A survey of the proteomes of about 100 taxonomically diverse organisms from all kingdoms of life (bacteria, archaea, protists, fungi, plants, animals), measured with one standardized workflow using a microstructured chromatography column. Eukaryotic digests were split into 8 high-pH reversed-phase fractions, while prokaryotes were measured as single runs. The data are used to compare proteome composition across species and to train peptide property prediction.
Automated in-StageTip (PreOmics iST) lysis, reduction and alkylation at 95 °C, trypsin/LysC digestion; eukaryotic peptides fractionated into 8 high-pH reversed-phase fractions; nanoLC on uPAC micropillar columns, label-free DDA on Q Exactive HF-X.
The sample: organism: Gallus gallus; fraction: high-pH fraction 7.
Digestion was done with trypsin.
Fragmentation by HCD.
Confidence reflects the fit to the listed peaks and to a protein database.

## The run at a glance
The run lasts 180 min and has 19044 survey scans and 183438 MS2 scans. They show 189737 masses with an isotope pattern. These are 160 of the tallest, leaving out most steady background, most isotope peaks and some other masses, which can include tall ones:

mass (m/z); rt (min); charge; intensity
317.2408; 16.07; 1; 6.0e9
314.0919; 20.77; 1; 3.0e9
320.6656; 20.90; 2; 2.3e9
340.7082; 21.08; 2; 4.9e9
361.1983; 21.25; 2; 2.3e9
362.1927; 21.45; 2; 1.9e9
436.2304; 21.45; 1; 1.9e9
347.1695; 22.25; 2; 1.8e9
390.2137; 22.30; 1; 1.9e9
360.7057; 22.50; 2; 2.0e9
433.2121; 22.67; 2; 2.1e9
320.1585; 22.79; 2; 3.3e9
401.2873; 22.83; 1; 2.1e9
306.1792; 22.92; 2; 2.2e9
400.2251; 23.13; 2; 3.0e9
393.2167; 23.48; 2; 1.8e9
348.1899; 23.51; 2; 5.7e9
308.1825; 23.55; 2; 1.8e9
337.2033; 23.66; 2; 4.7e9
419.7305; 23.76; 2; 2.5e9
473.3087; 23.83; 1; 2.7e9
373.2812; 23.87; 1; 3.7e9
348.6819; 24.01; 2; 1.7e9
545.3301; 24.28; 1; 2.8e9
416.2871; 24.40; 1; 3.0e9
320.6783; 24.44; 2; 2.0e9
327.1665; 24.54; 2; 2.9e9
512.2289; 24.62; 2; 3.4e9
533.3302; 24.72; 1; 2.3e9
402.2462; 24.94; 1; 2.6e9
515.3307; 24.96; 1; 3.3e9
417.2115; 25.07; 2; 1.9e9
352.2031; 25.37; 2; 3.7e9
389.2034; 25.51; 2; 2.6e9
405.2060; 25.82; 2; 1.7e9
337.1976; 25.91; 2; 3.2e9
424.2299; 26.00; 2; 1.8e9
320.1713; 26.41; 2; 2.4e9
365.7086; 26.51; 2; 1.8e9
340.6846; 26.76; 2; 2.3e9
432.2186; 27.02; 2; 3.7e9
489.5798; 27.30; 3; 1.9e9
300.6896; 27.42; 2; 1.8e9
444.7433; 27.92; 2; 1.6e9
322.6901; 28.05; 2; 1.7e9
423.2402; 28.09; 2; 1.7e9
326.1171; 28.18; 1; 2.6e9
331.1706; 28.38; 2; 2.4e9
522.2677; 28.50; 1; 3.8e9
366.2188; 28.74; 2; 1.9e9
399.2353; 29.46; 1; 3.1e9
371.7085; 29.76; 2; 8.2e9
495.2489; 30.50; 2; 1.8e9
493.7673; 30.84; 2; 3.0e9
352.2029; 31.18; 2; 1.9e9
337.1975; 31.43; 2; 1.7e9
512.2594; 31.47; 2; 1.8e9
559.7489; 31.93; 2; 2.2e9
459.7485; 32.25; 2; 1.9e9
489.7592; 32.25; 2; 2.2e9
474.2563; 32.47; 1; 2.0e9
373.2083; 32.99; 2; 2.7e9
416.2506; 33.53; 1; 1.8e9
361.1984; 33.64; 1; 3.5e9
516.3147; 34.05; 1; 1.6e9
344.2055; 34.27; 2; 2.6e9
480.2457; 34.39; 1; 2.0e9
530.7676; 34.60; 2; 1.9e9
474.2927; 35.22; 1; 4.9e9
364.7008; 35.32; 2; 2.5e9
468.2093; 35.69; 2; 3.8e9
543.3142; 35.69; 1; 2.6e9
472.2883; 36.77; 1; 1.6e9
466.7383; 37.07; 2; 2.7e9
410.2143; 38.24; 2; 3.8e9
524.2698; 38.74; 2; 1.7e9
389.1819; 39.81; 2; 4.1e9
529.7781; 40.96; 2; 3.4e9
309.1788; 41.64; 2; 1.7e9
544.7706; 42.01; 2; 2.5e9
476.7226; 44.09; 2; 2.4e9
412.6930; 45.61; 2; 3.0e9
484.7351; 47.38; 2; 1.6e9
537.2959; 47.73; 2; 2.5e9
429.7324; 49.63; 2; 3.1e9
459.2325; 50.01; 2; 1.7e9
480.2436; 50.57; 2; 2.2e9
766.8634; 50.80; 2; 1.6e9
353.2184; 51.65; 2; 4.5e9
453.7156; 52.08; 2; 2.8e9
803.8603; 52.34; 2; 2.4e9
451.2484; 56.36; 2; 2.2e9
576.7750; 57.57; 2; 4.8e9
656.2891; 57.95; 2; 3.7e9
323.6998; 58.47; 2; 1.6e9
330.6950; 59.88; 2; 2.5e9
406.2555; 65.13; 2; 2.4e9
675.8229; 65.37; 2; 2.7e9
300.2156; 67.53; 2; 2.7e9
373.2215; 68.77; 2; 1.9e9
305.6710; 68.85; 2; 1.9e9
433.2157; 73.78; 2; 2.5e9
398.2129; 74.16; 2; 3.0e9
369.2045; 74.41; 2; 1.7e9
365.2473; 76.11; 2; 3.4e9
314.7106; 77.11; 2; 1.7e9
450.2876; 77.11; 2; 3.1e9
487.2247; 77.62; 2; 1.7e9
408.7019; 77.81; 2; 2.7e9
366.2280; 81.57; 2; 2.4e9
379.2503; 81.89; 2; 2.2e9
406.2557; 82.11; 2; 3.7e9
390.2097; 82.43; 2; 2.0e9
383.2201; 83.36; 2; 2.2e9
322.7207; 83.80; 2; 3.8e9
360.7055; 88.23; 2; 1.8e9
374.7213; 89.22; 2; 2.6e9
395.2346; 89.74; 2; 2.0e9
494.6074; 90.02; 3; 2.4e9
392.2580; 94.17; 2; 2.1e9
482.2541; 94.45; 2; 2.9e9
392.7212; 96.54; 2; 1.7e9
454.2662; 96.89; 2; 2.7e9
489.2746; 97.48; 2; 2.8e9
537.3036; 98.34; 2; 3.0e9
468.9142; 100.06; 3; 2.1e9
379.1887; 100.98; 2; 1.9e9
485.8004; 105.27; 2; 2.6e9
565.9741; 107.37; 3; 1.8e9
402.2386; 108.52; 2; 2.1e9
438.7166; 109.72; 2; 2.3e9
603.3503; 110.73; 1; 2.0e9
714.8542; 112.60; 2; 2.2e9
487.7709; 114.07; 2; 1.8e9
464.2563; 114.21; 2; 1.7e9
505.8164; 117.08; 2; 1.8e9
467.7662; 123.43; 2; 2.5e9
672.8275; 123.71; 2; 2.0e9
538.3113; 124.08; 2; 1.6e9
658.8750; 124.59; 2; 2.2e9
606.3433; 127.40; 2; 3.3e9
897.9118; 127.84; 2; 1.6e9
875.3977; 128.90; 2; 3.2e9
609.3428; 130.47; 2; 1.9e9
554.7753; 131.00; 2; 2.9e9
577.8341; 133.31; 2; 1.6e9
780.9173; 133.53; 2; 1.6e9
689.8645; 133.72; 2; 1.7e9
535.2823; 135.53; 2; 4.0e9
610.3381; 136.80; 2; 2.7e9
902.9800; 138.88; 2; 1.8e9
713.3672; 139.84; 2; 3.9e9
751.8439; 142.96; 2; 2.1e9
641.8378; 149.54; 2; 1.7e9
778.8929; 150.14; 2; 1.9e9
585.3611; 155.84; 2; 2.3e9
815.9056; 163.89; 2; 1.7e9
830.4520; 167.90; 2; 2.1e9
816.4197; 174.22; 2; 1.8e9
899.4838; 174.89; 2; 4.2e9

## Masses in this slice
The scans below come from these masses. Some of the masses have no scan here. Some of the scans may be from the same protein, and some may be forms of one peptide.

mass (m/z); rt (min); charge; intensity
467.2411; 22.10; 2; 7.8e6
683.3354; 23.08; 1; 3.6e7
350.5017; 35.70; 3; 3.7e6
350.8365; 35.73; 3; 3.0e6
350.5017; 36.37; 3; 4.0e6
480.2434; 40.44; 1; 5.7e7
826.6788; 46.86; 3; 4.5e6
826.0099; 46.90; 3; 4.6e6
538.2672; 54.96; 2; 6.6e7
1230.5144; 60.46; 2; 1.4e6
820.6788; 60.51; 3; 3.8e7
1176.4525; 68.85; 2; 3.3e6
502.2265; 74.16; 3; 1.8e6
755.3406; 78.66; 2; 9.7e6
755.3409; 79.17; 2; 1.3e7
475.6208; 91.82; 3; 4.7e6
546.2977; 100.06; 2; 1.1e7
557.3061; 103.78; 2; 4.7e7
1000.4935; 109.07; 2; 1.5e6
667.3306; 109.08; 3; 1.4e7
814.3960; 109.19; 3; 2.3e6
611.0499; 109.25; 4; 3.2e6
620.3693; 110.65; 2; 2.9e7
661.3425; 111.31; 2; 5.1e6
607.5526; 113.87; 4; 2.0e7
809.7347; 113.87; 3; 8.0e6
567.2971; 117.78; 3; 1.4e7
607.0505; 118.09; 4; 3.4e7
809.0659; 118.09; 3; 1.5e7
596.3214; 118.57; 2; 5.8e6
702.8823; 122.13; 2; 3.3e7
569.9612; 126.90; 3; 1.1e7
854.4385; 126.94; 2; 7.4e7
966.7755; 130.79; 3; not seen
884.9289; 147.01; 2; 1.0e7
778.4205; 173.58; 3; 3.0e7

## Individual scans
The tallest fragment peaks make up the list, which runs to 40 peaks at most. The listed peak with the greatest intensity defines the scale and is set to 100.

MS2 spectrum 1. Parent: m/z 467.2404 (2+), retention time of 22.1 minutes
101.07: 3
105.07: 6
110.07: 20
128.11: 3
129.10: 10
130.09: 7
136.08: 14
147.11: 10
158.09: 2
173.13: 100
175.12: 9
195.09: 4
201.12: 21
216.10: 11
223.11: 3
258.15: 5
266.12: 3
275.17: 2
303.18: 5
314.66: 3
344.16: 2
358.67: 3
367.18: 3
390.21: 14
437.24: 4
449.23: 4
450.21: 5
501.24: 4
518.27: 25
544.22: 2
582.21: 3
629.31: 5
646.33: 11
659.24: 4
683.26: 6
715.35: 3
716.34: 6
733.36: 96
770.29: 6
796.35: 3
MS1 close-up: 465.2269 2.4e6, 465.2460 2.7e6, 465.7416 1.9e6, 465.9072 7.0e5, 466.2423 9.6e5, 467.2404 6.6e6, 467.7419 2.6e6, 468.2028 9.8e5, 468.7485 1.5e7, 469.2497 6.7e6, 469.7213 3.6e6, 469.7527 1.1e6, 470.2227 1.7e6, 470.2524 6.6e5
What it could be:
* SISQQSGAR [probable]
From: Far upstream element-binding protein 1 (Fubp1, Q32PX7, Rattus norvegicus)
Annotation: 175.12 y1 | 303.18 y3 | 390.21 y4 | 518.27 y5 | 646.33 y6 | 733.36 y7 | 367.18 y7^2+ | 201.12 b2 | 158.09 y1-NH3 | 501.24 y5-NH3 | 629.31 y6-NH3 | 314.66 y6-H2O^2+ | 715.35 y7-H2O | 716.34 y7-NH3 | 358.67 y7-NH3^2+ | 173.13 a2 | 216.10 int(SQ) | 344.16 int(SQQ) | 101.07 imm(Q)

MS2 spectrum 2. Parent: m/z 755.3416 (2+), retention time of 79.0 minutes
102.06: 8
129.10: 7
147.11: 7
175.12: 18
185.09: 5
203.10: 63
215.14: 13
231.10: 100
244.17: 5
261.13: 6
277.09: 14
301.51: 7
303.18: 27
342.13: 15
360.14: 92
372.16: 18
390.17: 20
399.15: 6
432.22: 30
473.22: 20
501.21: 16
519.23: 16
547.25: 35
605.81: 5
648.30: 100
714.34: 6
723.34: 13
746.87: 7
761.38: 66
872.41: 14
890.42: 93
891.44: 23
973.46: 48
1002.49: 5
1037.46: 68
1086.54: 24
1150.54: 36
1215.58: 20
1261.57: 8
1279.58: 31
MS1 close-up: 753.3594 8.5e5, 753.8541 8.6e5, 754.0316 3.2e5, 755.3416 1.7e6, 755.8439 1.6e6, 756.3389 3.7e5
What it could be:
* TEELM[Oxidation]ELTDEQR [confident]
From: Ubiquitin carboxyl-terminal hydrolase 47 (USP47, E1C1R4)
Annotation: 175.12 y1 | 303.18 y2 | 432.22 y3 | 547.25 y4 | 648.30 y5 | 761.38 y6 | 890.42 y7 | 1037.46 y8 | 519.23 y8^2+ | 1150.54 y9 | 1279.58 y10 | 231.10 b2 | 360.14 b3 | 473.22 b4 | 872.41 y7-H2O | 973.46 y8-CH4SO | 1086.54 y9-CH4SO | 1215.58 y10-CH4SO | 1261.57 y10-H2O | 342.13 b3-H2O | 203.10 a2 | 723.34 precursor-CH4SO^2+ | 215.14 int(LT) | 261.13 int(LM[Oxidation]) | 277.09 int(M[Oxidation]E) | 372.16 int(ELM[Oxidation]-H2O) | 390.17 int(ELM[Oxidation]) | 102.06 imm(E)

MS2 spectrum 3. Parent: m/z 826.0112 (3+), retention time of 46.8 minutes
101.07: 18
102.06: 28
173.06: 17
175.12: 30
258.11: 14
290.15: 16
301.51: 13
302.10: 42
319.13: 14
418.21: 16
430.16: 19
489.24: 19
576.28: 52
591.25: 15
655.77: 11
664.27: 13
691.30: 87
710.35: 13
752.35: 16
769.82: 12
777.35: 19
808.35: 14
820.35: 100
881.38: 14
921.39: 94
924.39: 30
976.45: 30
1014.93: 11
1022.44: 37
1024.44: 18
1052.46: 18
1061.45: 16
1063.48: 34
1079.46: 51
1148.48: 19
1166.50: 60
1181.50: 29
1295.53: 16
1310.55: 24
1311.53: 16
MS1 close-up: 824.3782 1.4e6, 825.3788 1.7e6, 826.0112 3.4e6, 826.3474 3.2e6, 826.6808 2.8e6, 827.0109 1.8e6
What it could be:
* DGEQPHIM[Oxidation]QEESGTTEDSAQDR [confident]
From: Ubiquitin carboxyl-terminal hydrolase 47 (USP47, E1C1R4)
Annotation: 175.12 y1 | 290.15 y2 | 418.21 y3 | 489.24 y4 | 576.28 y5 | 691.30 y6 | 820.35 y7 | 921.39 y8 | 1022.44 y9 | 1079.46 y10 | 1166.50 y11 | 1295.53 y12 | 173.06 b2 | 302.10 b3 | 430.16 b4 | 664.27 b6 | 777.35 b7 | 924.39 b8 | 1052.46 b9 | 1181.50 b10 | 591.25 b10^2+ | 1310.55 b11 | 655.77 b11^2+ | 1061.45 y10-H2O | 1148.48 y11-H2O | 1014.93 y18-H2O^2+ | 769.82 b14-NH3^2+ | 258.11 int(EQ) | 752.35 int(PHIM[Oxidation]QE) | 101.07 imm(Q) | 102.06 imm(E)

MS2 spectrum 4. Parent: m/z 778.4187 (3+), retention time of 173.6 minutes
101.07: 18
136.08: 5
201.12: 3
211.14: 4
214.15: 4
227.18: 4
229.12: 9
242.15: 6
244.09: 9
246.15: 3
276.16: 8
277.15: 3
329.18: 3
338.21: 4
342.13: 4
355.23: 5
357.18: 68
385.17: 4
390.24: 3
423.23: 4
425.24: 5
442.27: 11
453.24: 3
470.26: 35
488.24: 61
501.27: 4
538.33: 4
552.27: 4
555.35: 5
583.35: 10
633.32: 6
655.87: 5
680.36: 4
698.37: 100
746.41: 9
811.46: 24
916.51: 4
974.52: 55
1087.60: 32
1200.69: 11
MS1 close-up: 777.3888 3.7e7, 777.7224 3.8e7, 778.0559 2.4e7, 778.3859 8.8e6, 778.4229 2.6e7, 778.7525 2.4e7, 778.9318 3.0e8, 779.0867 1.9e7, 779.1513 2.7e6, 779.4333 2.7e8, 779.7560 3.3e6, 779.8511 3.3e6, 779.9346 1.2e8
What it could be: none found
Part of the spectrum fits: LDQLIYIPLPDEK (2+, m/z 778.93): 229.12 b2 | 276.16 y2 | 357.18 b3 | 470.26 b4 | 488.24 y4 | 583.35 b5 | 698.37 y6 | 746.41 b6 | 811.46 y7 | 974.52 y8 | 1087.60 y9 | 1200.69 y10

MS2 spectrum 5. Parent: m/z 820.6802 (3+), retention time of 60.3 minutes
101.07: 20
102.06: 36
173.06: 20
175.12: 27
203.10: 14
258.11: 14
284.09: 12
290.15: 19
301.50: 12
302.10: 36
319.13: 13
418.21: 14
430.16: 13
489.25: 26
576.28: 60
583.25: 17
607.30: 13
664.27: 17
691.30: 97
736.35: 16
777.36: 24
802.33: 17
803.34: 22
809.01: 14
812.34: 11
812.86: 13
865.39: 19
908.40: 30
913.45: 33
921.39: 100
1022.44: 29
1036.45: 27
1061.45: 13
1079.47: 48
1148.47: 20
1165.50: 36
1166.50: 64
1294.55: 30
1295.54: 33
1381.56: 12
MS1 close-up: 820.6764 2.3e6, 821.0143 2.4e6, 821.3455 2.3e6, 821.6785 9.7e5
Relative to scan 3, this peptide measures about 15.99 Da lighter. Shared peaks include scan 3's y4, y5, y6, y8, y9, y10, y11 and y12. Shifted by that mass, divided by the ion's charge: that scan's b8 to 908.40, b9 to 1036.45, b10 to 1165.50, b10^2+ to 583.25, b11 to 1294.55.
What it could be:
* DGEQPHIMQEESGTTEDSAQDR [confident]
From: Ubiquitin carboxyl-terminal hydrolase 47 (USP47, E1C1R4)
Annotation: 175.12 y1 | 290.15 y2 | 418.21 y3 | 489.25 y4 | 576.28 y5 | 691.30 y6 | 921.39 y8 | 1022.44 y9 | 1079.47 y10 | 1166.50 y11 | 1295.54 y12 | 173.06 b2 | 302.10 b3 | 430.16 b4 | 664.27 b6 | 777.36 b7 | 908.40 b8 | 1036.45 b9 | 1165.50 b10 | 583.25 b10^2+ | 1294.55 b11 | 1381.56 b12 | 802.33 y7-H2O | 1061.45 y10-H2O | 284.09 b3-H2O | 1148.47 b10-NH3 | 812.34 b15-NH3^2+ | 203.10 int(TT) | 258.11 int(EQ) | 607.30 int(PHIMQ) | 736.35 int(PHIMQE) | 101.07 imm(Q) | 102.06 imm(E)

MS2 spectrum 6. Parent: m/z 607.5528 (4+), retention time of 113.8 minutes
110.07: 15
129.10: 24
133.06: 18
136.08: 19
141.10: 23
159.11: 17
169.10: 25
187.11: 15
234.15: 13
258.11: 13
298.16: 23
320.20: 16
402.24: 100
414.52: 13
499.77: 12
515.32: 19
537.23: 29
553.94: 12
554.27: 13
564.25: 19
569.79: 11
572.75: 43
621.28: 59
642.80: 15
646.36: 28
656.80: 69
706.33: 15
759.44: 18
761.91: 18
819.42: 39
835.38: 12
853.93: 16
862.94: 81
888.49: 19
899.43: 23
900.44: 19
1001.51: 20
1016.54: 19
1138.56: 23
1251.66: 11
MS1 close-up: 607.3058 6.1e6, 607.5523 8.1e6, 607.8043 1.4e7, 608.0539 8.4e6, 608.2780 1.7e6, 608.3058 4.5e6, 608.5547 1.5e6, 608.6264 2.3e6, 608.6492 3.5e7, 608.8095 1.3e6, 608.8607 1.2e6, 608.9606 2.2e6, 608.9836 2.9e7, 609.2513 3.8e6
What it could be:
* PAPGFHHGDGPGNAVQEIMIPASK [probable]
From: Far upstream element-binding protein 1 (Fubp1, Q32PX7, Rattus norvegicus)
Annotation: 234.15 y2 | 402.24 y4 | 515.32 y5 | 646.36 y6 | 759.44 y7 | 888.49 y8 | 1016.54 y9 | 169.10 b2 | 564.25 b12^2+ | 621.28 b13^2+ | 414.52 b13^3+ | 656.80 b14^2+ | 706.33 b15^2+ | 129.10 y1-H2O | 499.77 y9-H2O^2+ | 141.10 a2 | 258.11 int(QE) | 110.07 imm(H)

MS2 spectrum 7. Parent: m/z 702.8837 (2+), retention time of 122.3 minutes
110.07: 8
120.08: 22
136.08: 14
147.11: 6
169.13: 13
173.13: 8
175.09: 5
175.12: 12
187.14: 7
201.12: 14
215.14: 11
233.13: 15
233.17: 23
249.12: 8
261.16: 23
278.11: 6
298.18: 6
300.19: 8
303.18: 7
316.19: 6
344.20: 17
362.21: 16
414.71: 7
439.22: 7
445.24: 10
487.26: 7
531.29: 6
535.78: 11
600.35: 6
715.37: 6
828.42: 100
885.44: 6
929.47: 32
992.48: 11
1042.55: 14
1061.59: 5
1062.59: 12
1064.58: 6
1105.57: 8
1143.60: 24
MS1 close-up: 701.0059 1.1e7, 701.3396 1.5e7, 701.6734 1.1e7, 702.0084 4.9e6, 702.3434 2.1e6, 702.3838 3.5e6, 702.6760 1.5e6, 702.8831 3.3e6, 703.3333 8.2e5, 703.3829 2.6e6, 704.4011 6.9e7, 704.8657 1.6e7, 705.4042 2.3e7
What it could be:
* IFTLTPAEVEQR as its M+1 isotope [confident]
From: Sorting nexin-17 (SNX17, A0A8V0Y440)
Annotation: 175.12 y1 | 303.18 y2 | 531.29 y4 | 828.42 y7 | 414.71 y7^2+ | 929.47 y8 | 1042.55 y9 | 1143.60 y10 | 261.16 b2 | 362.21 b3 | 344.20 b3-H2O | 233.17 a2 | 187.14 int(TL-CO) | 215.14 int(TL) | 249.12 int(FT) | 298.18 int(TLT-H2O) | 316.19 int(TLT) | 120.08 imm(F)

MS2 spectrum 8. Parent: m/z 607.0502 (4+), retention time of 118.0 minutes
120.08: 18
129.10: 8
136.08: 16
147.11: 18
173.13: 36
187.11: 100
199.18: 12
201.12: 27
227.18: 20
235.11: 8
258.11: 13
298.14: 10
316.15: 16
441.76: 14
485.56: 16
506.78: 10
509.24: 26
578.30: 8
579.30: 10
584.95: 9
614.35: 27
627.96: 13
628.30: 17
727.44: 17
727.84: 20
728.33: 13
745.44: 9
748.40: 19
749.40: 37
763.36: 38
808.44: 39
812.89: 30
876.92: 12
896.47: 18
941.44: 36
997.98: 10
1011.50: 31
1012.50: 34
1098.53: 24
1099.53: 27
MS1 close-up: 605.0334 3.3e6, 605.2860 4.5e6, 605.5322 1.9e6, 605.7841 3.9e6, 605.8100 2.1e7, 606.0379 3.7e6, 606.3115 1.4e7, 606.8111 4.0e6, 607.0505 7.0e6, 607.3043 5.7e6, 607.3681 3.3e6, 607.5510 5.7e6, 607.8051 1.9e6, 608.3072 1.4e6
What it could be:
* GRPAPGFHHGDGPGNAVQEIMIPA [probable]
From: Far upstream element-binding protein 1 (Fubp1, Q32PX7, Rattus norvegicus)
Annotation: 187.11 y2 | 727.84 b15^2+ | 485.56 b15^3+ | 763.36 b16^2+ | 509.24 b16^3+ | 812.89 b17^2+ | 876.92 b18^2+ | 584.95 b18^3+ | 941.44 b19^2+ | 627.96 b19^3+ | 997.98 b20^2+ | 120.08 imm(F) | 628.30 b19^3+ 13C

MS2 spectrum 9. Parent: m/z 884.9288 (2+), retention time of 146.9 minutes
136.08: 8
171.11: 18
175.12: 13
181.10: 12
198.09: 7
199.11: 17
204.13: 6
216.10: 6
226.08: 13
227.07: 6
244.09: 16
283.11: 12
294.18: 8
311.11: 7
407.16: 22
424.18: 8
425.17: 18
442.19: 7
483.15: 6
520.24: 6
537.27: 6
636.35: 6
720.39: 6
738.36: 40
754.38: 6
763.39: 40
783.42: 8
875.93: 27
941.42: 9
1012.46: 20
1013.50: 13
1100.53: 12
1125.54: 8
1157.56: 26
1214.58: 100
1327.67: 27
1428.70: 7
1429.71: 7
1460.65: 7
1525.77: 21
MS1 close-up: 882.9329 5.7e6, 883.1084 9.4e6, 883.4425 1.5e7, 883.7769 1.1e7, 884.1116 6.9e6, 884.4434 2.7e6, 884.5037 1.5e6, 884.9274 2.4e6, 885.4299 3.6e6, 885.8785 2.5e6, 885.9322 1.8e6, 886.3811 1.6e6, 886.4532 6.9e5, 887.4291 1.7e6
What it could be:
* QDPTLGGSETFNSFLR [confident]
From: Sorting nexin-17 (SNX17, A0A8V0Y440)
Annotation: 175.12 y1 | 636.35 y5 | 783.42 y6 | 1013.50 y8 | 1100.53 y9 | 1157.56 y10 | 1214.58 y11 | 1327.67 y12 | 1428.70 y13 | 1525.77 y14 | 763.39 y14^2+ | 244.09 b2 | 442.19 b4 | 754.38 y14-H2O^2+ | 226.08 b2-H2O | 227.07 b2-NH3 | 424.18 b4-H2O | 425.17 b4-NH3 | 537.27 b5-H2O | 216.10 a2 | 875.93 precursor-H2O^2+ | 171.11 int(LG) | 181.10 int(PT-H2O) | 199.11 int(PT) | 1429.71 y13 13C
Likely co-fragmented peptide: M[Oxidation]YGDYIAYDC[Carbamidomethyl]WLGK (2+, m/z 885.88): 204.13 y2 | 311.11 b2 | 483.15 b4 | 941.42 y7 | 1012.46 y8 | 1125.54 y9 | 1460.65 y12

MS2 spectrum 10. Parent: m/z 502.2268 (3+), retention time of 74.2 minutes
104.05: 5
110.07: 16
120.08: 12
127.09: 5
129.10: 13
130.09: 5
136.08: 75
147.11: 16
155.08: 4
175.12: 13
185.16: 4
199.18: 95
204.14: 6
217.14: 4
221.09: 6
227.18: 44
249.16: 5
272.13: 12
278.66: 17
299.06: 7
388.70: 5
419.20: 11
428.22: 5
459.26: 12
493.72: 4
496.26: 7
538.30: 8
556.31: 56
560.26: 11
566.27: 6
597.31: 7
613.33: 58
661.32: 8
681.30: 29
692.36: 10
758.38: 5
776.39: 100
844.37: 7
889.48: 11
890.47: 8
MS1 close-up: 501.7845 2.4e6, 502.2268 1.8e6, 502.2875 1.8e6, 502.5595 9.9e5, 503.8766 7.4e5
What it could be:
* RFDFDYTTM[Oxidation]HR [confident]
From: Ubiquitin carboxyl-terminal hydrolase 47 (USP47, E1C1R4)
Annotation: 175.12 y1 | 560.26 y4 | 661.32 y5 | 419.20 b3 | 566.27 b4 | 681.30 b5 | 844.37 b6 | 496.26 y4-CH4SO | 597.31 y5-CH4SO | 104.05 imm(M) | 110.07 imm(H) | 120.08 imm(F) | 136.08 imm(Y)

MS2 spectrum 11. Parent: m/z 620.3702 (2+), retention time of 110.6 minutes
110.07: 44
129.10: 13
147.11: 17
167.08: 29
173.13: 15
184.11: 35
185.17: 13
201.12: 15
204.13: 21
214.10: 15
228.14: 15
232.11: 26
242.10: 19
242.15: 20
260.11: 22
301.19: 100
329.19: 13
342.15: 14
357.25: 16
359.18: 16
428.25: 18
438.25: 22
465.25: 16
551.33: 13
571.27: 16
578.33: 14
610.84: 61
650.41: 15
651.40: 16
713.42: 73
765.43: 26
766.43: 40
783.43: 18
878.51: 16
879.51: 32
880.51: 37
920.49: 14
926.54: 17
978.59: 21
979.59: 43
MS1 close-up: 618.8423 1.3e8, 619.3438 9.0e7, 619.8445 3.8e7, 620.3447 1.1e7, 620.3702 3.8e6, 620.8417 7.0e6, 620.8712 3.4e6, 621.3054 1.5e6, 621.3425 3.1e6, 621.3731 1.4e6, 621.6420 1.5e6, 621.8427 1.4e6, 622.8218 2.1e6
What it could be:
* VTLNVPASTPLK [confident]
From: Ubiquitin carboxyl-terminal hydrolase 47 (USP47, E1C1R4)
Annotation: 147.11 y1 | 357.25 y3 | 713.42 y7 | 926.54 y9 | 201.12 b2 | 428.25 b4 | 129.10 y1-H2O | 765.43 b8-NH3 | 173.13 a2

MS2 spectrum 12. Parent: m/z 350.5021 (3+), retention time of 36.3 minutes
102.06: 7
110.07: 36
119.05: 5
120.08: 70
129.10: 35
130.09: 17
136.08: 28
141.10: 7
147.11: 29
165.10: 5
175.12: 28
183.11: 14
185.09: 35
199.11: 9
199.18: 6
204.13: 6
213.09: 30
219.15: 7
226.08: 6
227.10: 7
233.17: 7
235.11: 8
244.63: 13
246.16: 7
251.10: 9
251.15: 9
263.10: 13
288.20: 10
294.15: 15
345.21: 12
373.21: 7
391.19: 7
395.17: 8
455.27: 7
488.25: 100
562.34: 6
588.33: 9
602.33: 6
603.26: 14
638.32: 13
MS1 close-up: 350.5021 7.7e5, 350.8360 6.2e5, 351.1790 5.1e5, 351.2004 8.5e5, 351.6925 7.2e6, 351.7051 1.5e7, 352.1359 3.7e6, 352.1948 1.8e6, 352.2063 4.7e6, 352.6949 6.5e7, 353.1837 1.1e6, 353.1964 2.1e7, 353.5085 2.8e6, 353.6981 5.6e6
What it could be:
* LFC[Carbamidomethyl]M[Oxidation]HPTK [possible]
From: Ubiquitin carboxyl-terminal hydrolase 47 (USP47, E1C1R4), if the peptide is right
Annotation: 147.11 y1 | 345.21 y3 | 395.17 y6^2+ | 129.10 y1-H2O | 130.09 y1-NH3 | 233.17 a2 | 110.07 imm(H) | 120.08 imm(F)

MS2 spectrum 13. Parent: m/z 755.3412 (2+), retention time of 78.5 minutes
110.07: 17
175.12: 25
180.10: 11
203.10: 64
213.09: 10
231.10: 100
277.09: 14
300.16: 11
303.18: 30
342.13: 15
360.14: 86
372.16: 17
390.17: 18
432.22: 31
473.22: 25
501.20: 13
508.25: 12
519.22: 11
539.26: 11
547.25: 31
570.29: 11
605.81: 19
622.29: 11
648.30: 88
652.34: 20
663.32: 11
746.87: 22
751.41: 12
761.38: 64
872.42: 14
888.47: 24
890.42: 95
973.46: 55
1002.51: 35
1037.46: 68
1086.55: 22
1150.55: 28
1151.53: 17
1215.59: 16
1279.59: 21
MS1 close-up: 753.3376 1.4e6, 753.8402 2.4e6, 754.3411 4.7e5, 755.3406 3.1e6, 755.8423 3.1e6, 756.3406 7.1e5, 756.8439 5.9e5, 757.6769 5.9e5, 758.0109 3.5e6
The same precursor as scan 2. Recurring here: that scan's y3, y4, y5, y6, y7, y8, y9 and y10.
What it could be:
* TEELM[Oxidation]ELTDEQR [confident]
From: Ubiquitin carboxyl-terminal hydrolase 47 (USP47, E1C1R4)
Annotation: 175.12 y1 | 303.18 y2 | 432.22 y3 | 547.25 y4 | 648.30 y5 | 761.38 y6 | 890.42 y7 | 1037.46 y8 | 1150.55 y9 | 1279.59 y10 | 231.10 b2 | 360.14 b3 | 473.22 b4 | 973.46 y8-CH4SO | 1086.55 y9-CH4SO | 1215.59 y10-CH4SO | 213.09 b2-H2O | 342.13 b3-H2O | 203.10 a2 | 277.09 int(M[Oxidation]E) | 372.16 int(ELM[Oxidation]-H2O) | 390.17 int(ELM[Oxidation])

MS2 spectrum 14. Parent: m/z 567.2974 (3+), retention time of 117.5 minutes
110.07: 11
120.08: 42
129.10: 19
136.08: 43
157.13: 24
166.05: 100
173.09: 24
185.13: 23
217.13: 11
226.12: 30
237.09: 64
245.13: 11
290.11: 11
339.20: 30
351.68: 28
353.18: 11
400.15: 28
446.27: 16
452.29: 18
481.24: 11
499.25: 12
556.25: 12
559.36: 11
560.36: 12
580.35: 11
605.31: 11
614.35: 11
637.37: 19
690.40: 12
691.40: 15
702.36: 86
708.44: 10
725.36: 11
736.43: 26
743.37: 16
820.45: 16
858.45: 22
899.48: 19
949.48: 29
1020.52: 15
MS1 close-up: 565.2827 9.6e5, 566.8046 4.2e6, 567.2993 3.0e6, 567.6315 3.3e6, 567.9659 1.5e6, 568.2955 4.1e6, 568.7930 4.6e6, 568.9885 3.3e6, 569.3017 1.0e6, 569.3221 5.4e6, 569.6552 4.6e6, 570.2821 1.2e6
What it could be:
* QQLEPFVGVPSSHFK [probable]
From: Ubiquitin carboxyl-terminal hydrolase 47 (USP47, E1C1R4)
Annotation: 605.31 y5 | 702.36 y6 | 351.68 y6^2+ | 858.45 y8 | 499.25 b4 | 743.37 b6 | 129.10 y1-H2O | 353.18 b3-NH3 | 481.24 b4-H2O | 725.36 b6-H2O | 556.25 int(PSSHF) | 110.07 imm(H) | 120.08 imm(F)

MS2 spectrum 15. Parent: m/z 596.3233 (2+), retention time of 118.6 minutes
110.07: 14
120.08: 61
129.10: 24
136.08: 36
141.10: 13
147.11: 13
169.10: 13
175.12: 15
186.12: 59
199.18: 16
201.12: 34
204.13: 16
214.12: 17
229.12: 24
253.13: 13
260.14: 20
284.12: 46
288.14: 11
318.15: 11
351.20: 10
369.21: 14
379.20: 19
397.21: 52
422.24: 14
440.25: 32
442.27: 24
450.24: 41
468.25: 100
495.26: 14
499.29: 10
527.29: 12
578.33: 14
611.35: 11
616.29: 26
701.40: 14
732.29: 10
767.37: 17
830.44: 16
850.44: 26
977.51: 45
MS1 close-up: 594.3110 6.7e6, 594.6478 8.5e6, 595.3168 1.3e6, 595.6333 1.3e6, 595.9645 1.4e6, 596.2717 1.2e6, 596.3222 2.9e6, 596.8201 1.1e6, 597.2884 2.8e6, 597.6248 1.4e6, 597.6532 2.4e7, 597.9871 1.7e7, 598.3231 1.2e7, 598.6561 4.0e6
What it could be:
* DLINQLYQGK [probable]
From: Ubiquitin carboxyl-terminal hydrolase 47 (USP47, E1C1R4)
Annotation: 147.11 y1 | 204.13 y2 | 495.26 y4 | 850.44 y7 | 229.12 b2 | 129.10 y1-H2O | 186.12 y2-H2O | 201.12 a2 | 136.08 imm(Y)

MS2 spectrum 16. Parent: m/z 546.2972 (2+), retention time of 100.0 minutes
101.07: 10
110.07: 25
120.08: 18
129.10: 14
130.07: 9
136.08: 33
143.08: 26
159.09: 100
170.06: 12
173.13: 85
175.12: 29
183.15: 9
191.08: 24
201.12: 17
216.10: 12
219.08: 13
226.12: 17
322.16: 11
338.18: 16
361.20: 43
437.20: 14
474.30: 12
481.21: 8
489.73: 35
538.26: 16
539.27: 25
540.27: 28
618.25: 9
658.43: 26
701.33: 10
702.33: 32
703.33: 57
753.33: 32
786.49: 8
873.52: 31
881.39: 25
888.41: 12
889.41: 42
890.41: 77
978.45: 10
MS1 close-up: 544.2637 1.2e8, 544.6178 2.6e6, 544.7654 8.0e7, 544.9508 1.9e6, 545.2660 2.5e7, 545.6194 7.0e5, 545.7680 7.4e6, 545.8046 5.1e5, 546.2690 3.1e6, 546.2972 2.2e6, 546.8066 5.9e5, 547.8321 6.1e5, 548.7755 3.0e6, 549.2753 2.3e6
What it could be:
* SMSQLAVLSR [probable]
From: Ubiquitin carboxyl-terminal hydrolase 47 (USP47, E1C1R4)
Annotation: 175.12 y1 | 474.30 y4 | 658.43 y6 | 786.49 y7 | 873.52 y8 | 219.08 b2 | 191.08 a2 | 101.07 imm(Q)

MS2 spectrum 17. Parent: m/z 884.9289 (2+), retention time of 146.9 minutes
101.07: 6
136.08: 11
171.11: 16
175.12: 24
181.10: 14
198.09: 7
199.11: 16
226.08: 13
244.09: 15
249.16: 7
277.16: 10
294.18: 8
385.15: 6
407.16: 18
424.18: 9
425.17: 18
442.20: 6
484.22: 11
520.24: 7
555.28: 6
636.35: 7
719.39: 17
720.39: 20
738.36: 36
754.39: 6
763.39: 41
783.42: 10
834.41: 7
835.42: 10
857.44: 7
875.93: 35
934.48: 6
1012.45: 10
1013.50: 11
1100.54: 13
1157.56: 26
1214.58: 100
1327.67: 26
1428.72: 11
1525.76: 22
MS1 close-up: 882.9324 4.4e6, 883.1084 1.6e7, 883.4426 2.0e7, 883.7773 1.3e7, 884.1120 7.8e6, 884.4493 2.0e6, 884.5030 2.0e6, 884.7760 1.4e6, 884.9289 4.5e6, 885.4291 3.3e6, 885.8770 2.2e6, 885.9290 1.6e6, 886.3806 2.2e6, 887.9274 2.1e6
Same precursor as scan 9 and at about the same time. The peaks in common include that scan's y8, y9, y10, y11, y12, y13, y14 and y14^2+.
What it could be:
* QDPTLGGSETFNSFLR [confident]
From: Sorting nexin-17 (SNX17, A0A8V0Y440)
Annotation: 175.12 y1 | 636.35 y5 | 783.42 y6 | 1013.50 y8 | 1100.54 y9 | 1157.56 y10 | 1214.58 y11 | 1327.67 y12 | 1428.72 y13 | 1525.76 y14 | 763.39 y14^2+ | 244.09 b2 | 442.20 b4 | 555.28 b5 | 226.08 b2-H2O | 424.18 b4-H2O | 425.17 b4-NH3 | 101.07 a1 | 875.93 precursor-H2O^2+ | 171.11 int(LG) | 181.10 int(PT-H2O) | 199.11 int(PT)

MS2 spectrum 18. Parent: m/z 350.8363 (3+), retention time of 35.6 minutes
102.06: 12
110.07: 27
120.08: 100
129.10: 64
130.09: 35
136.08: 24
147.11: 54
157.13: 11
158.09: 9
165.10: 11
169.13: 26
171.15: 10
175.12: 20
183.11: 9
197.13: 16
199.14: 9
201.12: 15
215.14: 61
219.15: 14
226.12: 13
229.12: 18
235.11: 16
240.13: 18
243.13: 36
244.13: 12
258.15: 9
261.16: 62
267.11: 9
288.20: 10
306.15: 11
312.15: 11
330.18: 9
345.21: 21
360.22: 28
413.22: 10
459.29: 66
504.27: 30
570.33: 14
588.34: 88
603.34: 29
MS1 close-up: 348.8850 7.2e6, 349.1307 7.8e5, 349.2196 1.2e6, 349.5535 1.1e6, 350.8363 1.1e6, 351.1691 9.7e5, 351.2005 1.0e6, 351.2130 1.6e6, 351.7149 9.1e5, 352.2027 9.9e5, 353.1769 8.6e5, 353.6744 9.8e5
What it could be: unidentified

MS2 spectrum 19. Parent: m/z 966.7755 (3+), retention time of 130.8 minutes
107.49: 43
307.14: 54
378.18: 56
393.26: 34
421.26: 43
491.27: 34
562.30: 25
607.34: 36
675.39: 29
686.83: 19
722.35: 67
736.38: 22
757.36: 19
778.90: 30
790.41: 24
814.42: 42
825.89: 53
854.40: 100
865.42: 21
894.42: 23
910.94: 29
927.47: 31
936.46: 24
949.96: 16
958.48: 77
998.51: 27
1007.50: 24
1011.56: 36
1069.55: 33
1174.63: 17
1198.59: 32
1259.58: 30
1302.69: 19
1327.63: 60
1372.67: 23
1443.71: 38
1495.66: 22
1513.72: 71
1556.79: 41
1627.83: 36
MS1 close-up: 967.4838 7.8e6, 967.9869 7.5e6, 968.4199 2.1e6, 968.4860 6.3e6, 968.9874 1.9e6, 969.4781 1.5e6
What it could be: no confident match

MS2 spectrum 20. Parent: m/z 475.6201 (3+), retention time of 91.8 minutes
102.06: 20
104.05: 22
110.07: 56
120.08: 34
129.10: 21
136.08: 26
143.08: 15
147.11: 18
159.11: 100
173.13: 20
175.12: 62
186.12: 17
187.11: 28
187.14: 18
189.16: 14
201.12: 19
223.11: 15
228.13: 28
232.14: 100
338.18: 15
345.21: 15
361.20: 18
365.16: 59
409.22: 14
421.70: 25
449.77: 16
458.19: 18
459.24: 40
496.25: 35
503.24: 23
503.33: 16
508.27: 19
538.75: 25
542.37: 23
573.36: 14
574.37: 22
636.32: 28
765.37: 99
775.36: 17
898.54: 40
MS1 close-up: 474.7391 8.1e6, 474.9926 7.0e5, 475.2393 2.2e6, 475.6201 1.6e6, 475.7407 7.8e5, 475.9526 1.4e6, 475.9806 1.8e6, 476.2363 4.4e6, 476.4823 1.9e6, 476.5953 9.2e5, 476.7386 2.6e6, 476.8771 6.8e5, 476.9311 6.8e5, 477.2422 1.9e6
What it could be:
* VTLNVPASTPLK[Carbamidomethyl]K [unlikely]
From: Ubiquitin carboxyl-terminal hydrolase 47 (USP47, E1C1R4), if the peptide is right
Annotation: 147.11 y1 | 542.37 y4 | 898.54 y8 | 449.77 y8^2+ | 201.12 b2 | 129.10 y1-H2O | 173.13 a2

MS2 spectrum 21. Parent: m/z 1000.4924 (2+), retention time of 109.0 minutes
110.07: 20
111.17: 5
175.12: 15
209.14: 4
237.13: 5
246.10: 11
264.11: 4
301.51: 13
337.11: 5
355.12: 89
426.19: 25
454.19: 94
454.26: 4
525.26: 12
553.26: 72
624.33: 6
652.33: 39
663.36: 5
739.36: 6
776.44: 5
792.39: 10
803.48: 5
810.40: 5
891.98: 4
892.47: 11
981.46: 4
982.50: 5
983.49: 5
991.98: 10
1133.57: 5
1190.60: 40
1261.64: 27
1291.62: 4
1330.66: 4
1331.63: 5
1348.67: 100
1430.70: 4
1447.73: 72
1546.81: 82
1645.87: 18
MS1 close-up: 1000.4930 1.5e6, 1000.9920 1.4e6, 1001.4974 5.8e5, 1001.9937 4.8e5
What it could be:
* GC[Carbamidomethyl]HVVVSAGNNELNFQVR [confident]
From: Sorting nexin-17 (SNX17, A0A8V0Y440)
Annotation: 175.12 y1 | 663.36 y5 | 776.44 y6 | 1133.57 y9 | 1190.60 y10 | 1261.64 y11 | 1348.67 y12 | 1447.73 y13 | 1546.81 y14 | 1645.87 y15 | 891.98 y16^2+ | 355.12 b3 | 454.19 b4 | 553.26 b5 | 652.33 b6 | 739.36 b7 | 810.40 b8 | 981.46 b10 | 1330.66 y12-H2O | 1331.63 y12-NH3 | 1430.70 y13-NH3 | 337.11 b3-H2O | 792.39 b8-H2O | 426.19 a4 | 525.26 a5 | 624.33 a6 | 991.98 precursor-NH3^2+ | 209.14 int(HV-CO) | 237.13 int(HV) | 110.07 imm(H)

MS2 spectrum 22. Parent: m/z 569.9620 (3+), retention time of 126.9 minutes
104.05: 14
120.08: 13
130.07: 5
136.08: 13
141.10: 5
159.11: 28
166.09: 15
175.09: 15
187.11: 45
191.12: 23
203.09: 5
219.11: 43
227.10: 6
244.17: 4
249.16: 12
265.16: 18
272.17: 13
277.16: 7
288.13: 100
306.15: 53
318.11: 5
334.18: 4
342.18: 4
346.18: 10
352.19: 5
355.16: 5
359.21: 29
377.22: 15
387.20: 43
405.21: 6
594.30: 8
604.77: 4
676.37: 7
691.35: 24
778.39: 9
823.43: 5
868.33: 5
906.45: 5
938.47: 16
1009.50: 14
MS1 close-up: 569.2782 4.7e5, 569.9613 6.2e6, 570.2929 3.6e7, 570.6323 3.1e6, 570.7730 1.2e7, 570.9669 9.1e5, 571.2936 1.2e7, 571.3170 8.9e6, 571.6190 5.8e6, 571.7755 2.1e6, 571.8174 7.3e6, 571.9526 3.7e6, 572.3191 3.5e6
What it could be:
* LYVSLPEQSPGSQFR [probable]
From: Ubiquitin carboxyl-terminal hydrolase 47 (USP47, E1C1R4)
Annotation: 594.30 y5 | 691.35 y6 | 346.18 y6^2+ | 778.39 y7 | 906.45 y8 | 277.16 b2 | 249.16 a2 | 120.08 imm(F) | 136.08 imm(Y)
Likely co-fragmented peptide: MADFWLTEK (2+, m/z 570.77): 203.09 b2 | 318.11 b3 | 676.37 y5 | 823.43 y6 | 938.47 y7 | 1009.50 y8

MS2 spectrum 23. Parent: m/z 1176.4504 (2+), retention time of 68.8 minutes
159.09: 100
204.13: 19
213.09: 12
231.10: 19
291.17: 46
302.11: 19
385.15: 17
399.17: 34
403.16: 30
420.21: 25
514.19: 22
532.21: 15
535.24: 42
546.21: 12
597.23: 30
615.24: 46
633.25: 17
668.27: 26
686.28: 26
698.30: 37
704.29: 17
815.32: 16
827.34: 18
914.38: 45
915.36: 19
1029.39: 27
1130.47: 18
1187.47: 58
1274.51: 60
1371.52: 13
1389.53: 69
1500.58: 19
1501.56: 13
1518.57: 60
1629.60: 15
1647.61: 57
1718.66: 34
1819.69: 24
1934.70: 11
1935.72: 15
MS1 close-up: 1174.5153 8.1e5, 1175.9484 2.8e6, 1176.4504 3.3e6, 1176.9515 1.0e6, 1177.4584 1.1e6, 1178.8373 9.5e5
What it could be:
* ETWDTAEEDSGTDSEYDESGK as its M+1 isotope [confident]
From: Ubiquitin carboxyl-terminal hydrolase 47 (USP47, E1C1R4)
Annotation: 204.13 y2 | 291.17 y3 | 420.21 y4 | 535.24 y5 | 698.30 y6 | 827.34 y7 | 914.38 y8 | 1029.39 y9 | 1130.47 y10 | 1187.47 y11 | 1274.51 y12 | 1389.53 y13 | 1518.57 y14 | 1647.61 y15 | 1718.66 y16 | 1819.69 y17 | 231.10 b2 | 532.21 b4 | 633.25 b5 | 704.29 b6 | 1371.52 y13-H2O | 1500.58 y14-H2O | 1501.56 y14-NH3 | 1629.60 y15-H2O | 213.09 b2-H2O | 399.17 b3-H2O | 514.19 b4-H2O | 615.24 b5-H2O | 686.28 b6-H2O | 815.32 b7-H2O | 385.15 int(TWD-H2O) | 403.16 int(TWD) | 159.09 imm(W)

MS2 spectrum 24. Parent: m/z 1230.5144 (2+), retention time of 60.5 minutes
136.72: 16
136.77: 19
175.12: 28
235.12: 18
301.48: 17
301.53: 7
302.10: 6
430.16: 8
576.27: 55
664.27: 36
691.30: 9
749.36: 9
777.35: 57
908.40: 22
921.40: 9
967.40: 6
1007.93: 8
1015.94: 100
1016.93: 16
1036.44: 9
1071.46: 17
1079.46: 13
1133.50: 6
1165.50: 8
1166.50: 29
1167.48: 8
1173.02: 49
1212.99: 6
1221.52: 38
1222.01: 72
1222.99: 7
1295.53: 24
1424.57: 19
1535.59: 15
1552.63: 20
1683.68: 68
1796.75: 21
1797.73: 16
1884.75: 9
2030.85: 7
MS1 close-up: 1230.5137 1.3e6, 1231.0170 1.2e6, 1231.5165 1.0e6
The same neutral mass as scan 5, at another charge and at about the same time. Shared peaks include scan 5's b10, y1, y5, y6, y8, y10, y11 and y12.
What it could be:
* DGEQPHIMQEESGTTEDSAQDR [confident]
From: Ubiquitin carboxyl-terminal hydrolase 47 (USP47, E1C1R4)
Annotation: 175.12 y1 | 576.27 y5 | 691.30 y6 | 921.40 y8 | 1079.46 y10 | 1166.50 y11 | 1295.53 y12 | 1424.57 y13 | 1552.63 y14 | 1683.68 y15 | 1796.75 y16 | 967.40 y17^2+ | 2030.85 y18 | 1015.94 y18^2+ | 1173.02 y21^2+ | 302.10 b3 | 430.16 b4 | 664.27 b6 | 777.35 b7 | 908.40 b8 | 1036.44 b9 | 1165.50 b10 | 1884.75 b17 | 1535.59 y14-NH3 | 1071.46 y19-NH3^2+ | 749.36 a7 | 1221.52 precursor-H2O^2+ | 1222.01 precursor-NH3^2+ | 235.12 int(PH)

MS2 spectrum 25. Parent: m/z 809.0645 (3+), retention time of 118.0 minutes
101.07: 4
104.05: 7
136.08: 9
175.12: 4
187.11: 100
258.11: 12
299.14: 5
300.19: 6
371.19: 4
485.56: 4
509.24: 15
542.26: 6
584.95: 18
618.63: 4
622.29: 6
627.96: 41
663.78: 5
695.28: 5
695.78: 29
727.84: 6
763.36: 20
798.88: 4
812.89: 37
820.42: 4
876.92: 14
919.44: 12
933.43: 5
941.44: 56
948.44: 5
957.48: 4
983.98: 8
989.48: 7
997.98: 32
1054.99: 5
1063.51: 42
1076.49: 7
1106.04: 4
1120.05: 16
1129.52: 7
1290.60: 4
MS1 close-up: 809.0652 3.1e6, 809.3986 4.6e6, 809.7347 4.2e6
The same neutral mass as scan 8, at another charge and at about the same time. The peaks in common include that scan's b15^2+, b16^2+, b17^2+, b18^2+, b19^2+, b20^2+ and y2.
What it could be:
* GRPAPGFHHGDGPGNAVQEIMIPA [probable]
From: Far upstream element-binding protein 1 (Fubp1, Q32PX7, Rattus norvegicus)
Annotation: 187.11 y2 | 300.19 y3 | 820.42 b8 | 957.48 b9 | 1129.52 b11 | 727.84 b15^2+ | 763.36 b16^2+ | 812.89 b17^2+ | 876.92 b18^2+ | 941.44 b19^2+ | 997.98 b20^2+ | 1063.51 b21^2+ | 1120.05 b22^2+ | 989.48 b20-NH3^2+ | 1054.99 b21-NH3^2+ | 258.11 int(QE) | 371.19 int(QEI) | 101.07 imm(Q) | 104.05 imm(M)

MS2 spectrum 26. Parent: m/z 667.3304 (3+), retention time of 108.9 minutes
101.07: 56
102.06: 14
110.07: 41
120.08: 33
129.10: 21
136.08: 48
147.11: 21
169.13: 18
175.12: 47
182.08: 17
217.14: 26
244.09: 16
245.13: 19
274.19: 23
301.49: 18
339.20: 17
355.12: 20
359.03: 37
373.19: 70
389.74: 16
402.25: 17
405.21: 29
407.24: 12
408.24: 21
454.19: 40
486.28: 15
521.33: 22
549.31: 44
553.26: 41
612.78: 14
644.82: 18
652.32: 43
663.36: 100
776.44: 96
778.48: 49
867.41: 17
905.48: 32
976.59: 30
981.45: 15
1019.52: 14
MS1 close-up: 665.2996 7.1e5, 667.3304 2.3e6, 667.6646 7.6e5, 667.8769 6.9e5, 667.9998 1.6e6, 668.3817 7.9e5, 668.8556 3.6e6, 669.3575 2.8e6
The same neutral mass as scan 21, at another charge and at about the same time. Recurring here: scan 21's b3, b4, b5, b6, b10, y1, y5 and y6.
What it could be:
* GC[Carbamidomethyl]HVVVSAGNNELNFQVR [confident]
From: Sorting nexin-17 (SNX17, A0A8V0Y440)
Annotation: 175.12 y1 | 274.19 y2 | 402.25 y3 | 549.31 y4 | 663.36 y5 | 776.44 y6 | 905.48 y7 | 1019.52 y8 | 355.12 b3 | 454.19 b4 | 553.26 b5 | 652.32 b6 | 867.41 b9 | 981.45 b10 | 612.78 b12^2+ | 244.09 int(NE) | 101.07 imm(Q) | 102.06 imm(E) | 110.07 imm(H) | 120.08 imm(F)

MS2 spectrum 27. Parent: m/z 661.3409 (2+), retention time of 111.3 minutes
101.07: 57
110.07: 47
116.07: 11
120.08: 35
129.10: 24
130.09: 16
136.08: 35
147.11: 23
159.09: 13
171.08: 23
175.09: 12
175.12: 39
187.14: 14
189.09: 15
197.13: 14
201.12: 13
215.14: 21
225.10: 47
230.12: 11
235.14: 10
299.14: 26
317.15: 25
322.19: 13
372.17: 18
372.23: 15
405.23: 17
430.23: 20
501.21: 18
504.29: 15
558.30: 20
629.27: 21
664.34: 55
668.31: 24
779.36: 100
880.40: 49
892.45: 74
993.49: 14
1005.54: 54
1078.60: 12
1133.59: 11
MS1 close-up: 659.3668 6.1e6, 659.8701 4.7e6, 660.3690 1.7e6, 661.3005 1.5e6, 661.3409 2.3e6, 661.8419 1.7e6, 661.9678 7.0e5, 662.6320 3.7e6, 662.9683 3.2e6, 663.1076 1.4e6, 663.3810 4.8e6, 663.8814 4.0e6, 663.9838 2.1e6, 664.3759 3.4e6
What it could be:
* STQLIDNEVFR [confident]
From: Microsomal glutathione S-transferase 1 (MGST1, A0A8V0YGN2)
Annotation: 175.12 y1 | 322.19 y2 | 664.34 y5 | 779.36 y6 | 892.45 y7 | 1005.54 y8 | 1133.59 y9 | 189.09 b2 | 317.15 b3 | 430.23 b4 | 558.30 y9-H2O^2+ | 171.08 b2-H2O | 299.14 b3-H2O | 230.12 int(TQ) | 101.07 imm(Q) | 120.08 imm(F)

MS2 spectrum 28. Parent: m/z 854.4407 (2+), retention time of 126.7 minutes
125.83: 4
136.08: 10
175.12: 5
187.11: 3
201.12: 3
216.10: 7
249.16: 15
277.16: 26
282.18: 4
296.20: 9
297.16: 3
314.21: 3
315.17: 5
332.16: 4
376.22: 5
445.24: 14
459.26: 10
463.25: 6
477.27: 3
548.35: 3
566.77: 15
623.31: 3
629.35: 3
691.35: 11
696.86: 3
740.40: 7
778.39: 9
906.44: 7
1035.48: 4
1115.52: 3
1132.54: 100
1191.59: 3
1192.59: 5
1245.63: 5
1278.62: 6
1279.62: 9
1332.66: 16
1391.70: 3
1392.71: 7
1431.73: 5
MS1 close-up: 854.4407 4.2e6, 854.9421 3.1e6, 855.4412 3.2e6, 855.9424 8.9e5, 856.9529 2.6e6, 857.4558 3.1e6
The same neutral mass as scan 22, in a different charge state and at about the same time. The peaks in common include that scan's b2, y6, y7 and y8.
What it could be:
* LYVSLPEQSPGSQFR [confident]
From: Ubiquitin carboxyl-terminal hydrolase 47 (USP47, E1C1R4)
Annotation: 175.12 y1 | 691.35 y6 | 778.39 y7 | 906.44 y8 | 1035.48 y9 | 1132.54 y10 | 566.77 y10^2+ | 1245.63 y11 | 623.31 y11^2+ | 1332.66 y12 | 1431.73 y13 | 277.16 b2 | 376.22 b3 | 463.25 b4 | 445.24 b4-H2O | 249.16 a2 | 187.11 int(VS) | 201.12 int(SL) | 216.10 int(QS) | 136.08 imm(Y)

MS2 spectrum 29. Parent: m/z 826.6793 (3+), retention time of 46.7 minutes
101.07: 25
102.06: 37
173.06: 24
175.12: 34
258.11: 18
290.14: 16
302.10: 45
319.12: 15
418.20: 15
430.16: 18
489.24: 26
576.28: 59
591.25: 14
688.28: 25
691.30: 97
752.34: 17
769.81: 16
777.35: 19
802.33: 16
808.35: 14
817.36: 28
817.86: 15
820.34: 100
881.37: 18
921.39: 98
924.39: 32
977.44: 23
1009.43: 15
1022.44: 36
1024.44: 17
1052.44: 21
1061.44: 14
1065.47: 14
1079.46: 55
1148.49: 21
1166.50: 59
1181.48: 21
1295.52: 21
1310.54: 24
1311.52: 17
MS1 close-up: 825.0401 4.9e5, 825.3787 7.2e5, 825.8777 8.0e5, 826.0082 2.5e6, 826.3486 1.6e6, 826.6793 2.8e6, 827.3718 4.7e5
What it could be:
* DGEQPHIM[Oxidation]QEESGTTEDSAQDR as its M+2 isotope [confident]
From: Ubiquitin carboxyl-terminal hydrolase 47 (USP47, E1C1R4)
Annotation: 175.12 y1 | 290.14 y2 | 418.20 y3 | 489.24 y4 | 576.28 y5 | 691.30 y6 | 820.34 y7 | 921.39 y8 | 1022.44 y9 | 1079.46 y10 | 1166.50 y11 | 1295.52 y12 | 173.06 b2 | 302.10 b3 | 430.16 b4 | 777.35 b7 | 924.39 b8 | 1052.44 b9 | 1181.48 b10 | 591.25 b10^2+ | 1310.54 b11 | 802.33 y7-H2O | 1061.44 y10-H2O | 1148.49 y11-H2O | 769.81 b14-NH3^2+ | 258.11 int(EQ) | 752.34 int(PHIM[Oxidation]QE) | 101.07 imm(Q) | 102.06 imm(E)

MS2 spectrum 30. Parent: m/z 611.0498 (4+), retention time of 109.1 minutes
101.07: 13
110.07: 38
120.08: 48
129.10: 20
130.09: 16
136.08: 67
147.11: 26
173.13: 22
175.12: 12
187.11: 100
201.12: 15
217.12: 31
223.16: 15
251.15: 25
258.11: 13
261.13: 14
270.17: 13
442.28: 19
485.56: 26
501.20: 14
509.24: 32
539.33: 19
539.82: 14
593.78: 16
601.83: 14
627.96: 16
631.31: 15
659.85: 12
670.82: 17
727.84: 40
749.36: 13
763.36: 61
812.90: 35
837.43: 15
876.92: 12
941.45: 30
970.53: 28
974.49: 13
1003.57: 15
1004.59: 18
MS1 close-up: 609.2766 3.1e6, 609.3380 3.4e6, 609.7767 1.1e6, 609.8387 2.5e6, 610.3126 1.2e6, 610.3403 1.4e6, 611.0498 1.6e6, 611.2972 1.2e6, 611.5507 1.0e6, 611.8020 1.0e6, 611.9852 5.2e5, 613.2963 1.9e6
Relative to scan 8, this peptide measures about 16.00 Da heavier. Shared peaks include scan 8's b15^3+, b16^2+, b16^3+, b17^2+, b18^2+, b19^2+, b19^3+ and y2.
What it could be:
* GRPAPGFHHGDGPGNAVQEIM[Oxidation]IPA [probable]
From: Far upstream element-binding protein 1 (Fubp1, Q32PX7, Rattus norvegicus)
Annotation: 187.11 y2 | 593.78 b12^2+ | 670.82 b14^2+ | 727.84 b15^2+ | 485.56 b15^3+ | 763.36 b16^2+ | 509.24 b16^3+ | 812.90 b17^2+ | 876.92 b18^2+ | 941.45 b19^2+ | 627.96 b19^3+ | 258.11 int(QE) | 261.13 int(IM[Oxidation]) | 101.07 imm(Q) | 110.07 imm(H) | 120.08 imm(F)

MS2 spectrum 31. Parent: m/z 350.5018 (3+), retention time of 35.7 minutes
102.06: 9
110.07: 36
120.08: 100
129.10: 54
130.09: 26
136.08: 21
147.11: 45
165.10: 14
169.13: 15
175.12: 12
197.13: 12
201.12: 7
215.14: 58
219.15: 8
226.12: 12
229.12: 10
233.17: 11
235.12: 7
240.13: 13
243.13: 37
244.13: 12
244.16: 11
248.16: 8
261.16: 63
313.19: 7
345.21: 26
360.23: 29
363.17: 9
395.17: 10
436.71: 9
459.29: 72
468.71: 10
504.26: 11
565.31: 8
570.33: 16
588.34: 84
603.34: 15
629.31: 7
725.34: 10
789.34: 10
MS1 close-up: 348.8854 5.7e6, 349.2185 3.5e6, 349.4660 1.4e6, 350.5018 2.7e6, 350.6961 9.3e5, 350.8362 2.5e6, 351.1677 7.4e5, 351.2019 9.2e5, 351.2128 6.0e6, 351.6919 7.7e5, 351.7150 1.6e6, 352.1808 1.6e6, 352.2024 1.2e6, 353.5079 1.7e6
What it could be:
* LFC[Carbamidomethyl]M[Oxidation]HPTK [probable]
From: Ubiquitin carboxyl-terminal hydrolase 47 (USP47, E1C1R4)
Annotation: 147.11 y1 | 248.16 y2 | 345.21 y3 | 629.31 y5 | 789.34 y6 | 395.17 y6^2+ | 468.71 y7^2+ | 261.16 b2 | 129.10 y1-H2O | 130.09 y1-NH3 | 565.31 y5-CH4SO | 725.34 y6-CH4SO | 363.17 y6-CH4SO^2+ | 436.71 y7-CH4SO^2+ | 233.17 a2 | 110.07 imm(H) | 120.08 imm(F)

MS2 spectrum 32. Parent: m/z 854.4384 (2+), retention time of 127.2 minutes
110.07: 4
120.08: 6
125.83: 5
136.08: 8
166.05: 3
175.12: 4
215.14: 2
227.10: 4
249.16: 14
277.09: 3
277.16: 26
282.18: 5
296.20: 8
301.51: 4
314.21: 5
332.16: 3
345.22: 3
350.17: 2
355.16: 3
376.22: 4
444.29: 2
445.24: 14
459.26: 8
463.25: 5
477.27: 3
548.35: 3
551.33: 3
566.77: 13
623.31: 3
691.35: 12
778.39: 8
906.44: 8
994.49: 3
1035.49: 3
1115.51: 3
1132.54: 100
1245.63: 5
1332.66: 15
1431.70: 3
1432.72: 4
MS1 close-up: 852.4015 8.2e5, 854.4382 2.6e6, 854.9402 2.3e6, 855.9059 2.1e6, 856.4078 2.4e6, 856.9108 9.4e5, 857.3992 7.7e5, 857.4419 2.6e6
Same neutral mass as scan 22, at another charge and at about the same time. Shared peaks include that scan's b2, y6, y7 and y8.
What it could be:
* LYVSLPEQSPGSQFR [confident]
From: Ubiquitin carboxyl-terminal hydrolase 47 (USP47, E1C1R4)
Annotation: 175.12 y1 | 691.35 y6 | 778.39 y7 | 906.44 y8 | 1035.49 y9 | 1132.54 y10 | 566.77 y10^2+ | 1245.63 y11 | 623.31 y11^2+ | 1332.66 y12 | 277.16 b2 | 376.22 b3 | 463.25 b4 | 1115.51 y10-NH3 | 445.24 b4-H2O | 249.16 a2 | 227.10 int(PE) | 332.16 int(YVS-H2O) | 350.17 int(YVS) | 355.16 int(PEQ) | 120.08 imm(F) | 136.08 imm(Y)

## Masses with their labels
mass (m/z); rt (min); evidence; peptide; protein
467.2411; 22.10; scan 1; SISQQSGAR; Fubp1
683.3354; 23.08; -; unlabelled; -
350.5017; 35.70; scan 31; LFC[Carbamidomethyl]M[Oxidation]HPTK; USP47
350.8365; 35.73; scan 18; unlabelled; -
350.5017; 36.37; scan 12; LFC[Carbamidomethyl]M[Oxidation]HPTK (only a guess); USP47, if the peptide is right
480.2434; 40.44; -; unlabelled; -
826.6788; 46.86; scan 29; DGEQPHIM[Oxidation]QEESGTTEDSAQDR as its M+2 isotope; USP47
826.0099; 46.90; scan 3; DGEQPHIM[Oxidation]QEESGTTEDSAQDR; USP47
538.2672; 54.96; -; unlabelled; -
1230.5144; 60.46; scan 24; DGEQPHIMQEESGTTEDSAQDR; USP47
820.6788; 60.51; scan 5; DGEQPHIMQEESGTTEDSAQDR; USP47
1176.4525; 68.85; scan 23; ETWDTAEEDSGTDSEYDESGK as its M+1 isotope; USP47
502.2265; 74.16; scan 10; RFDFDYTTM[Oxidation]HR; USP47
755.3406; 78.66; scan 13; TEELM[Oxidation]ELTDEQR; USP47
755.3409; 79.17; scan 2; TEELM[Oxidation]ELTDEQR; USP47
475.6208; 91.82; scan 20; VTLNVPASTPLK[Carbamidomethyl]K (only a guess); USP47, if the peptide is right
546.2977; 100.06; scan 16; SMSQLAVLSR; USP47
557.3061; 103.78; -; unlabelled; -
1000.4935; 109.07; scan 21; GC[Carbamidomethyl]HVVVSAGNNELNFQVR; SNX17
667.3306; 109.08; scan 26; GC[Carbamidomethyl]HVVVSAGNNELNFQVR; SNX17
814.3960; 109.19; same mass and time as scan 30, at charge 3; GRPAPGFHHGDGPGNAVQEIM[Oxidation]IPA; Fubp1
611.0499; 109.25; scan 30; GRPAPGFHHGDGPGNAVQEIM[Oxidation]IPA; Fubp1
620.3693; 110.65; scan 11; VTLNVPASTPLK; USP47
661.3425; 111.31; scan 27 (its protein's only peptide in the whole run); STQLIDNEVFR; MGST1 (rests on one peptide)
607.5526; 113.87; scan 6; PAPGFHHGDGPGNAVQEIMIPASK; Fubp1
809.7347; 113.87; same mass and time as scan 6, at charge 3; PAPGFHHGDGPGNAVQEIMIPASK; Fubp1
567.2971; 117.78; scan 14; QQLEPFVGVPSSHFK; USP47
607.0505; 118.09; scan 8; GRPAPGFHHGDGPGNAVQEIMIPA; Fubp1
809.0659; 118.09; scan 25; GRPAPGFHHGDGPGNAVQEIMIPA; Fubp1
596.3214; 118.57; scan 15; DLINQLYQGK; USP47
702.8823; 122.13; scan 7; IFTLTPAEVEQR as its M+1 isotope; SNX17
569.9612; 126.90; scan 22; LYVSLPEQSPGSQFR; USP47
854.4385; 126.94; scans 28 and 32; LYVSLPEQSPGSQFR; USP47
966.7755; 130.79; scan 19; unlabelled; -
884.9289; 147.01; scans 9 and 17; QDPTLGGSETFNSFLR; SNX17
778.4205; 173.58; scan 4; unlabelled; -

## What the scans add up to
- Scans 1, 6, 8, 25 and 30: 3 peptides of Far upstream element-binding protein 1 (Fubp1, Q32PX7, Rattus norvegicus). These scans cover residues 166-191 and 396-404 of its 639 residues.
- Scans 2, 3, 5, 10, 11, 13, 14, 15, 16, 22, 23, 24, 28, 29, 31 and 32: 10 peptides of Ubiquitin carboxyl-terminal hydrolase 47 (USP47, E1C1R4). These scans cover residues 59-70, 130-151, 294-303, 391-401, 610-617, 823-837, 1004-1024, 1067-1081, 1221-1230 and 1321-1332 of its 1375 residues. Scans 12 and 20 may belong here too.
- Scans 7, 9, 17, 21 and 26: 3 peptides of Sorting nexin-17 (SNX17, A0A8V0Y440). These scans cover residues 63-74, 87-102 and 284-301 of its 475 residues.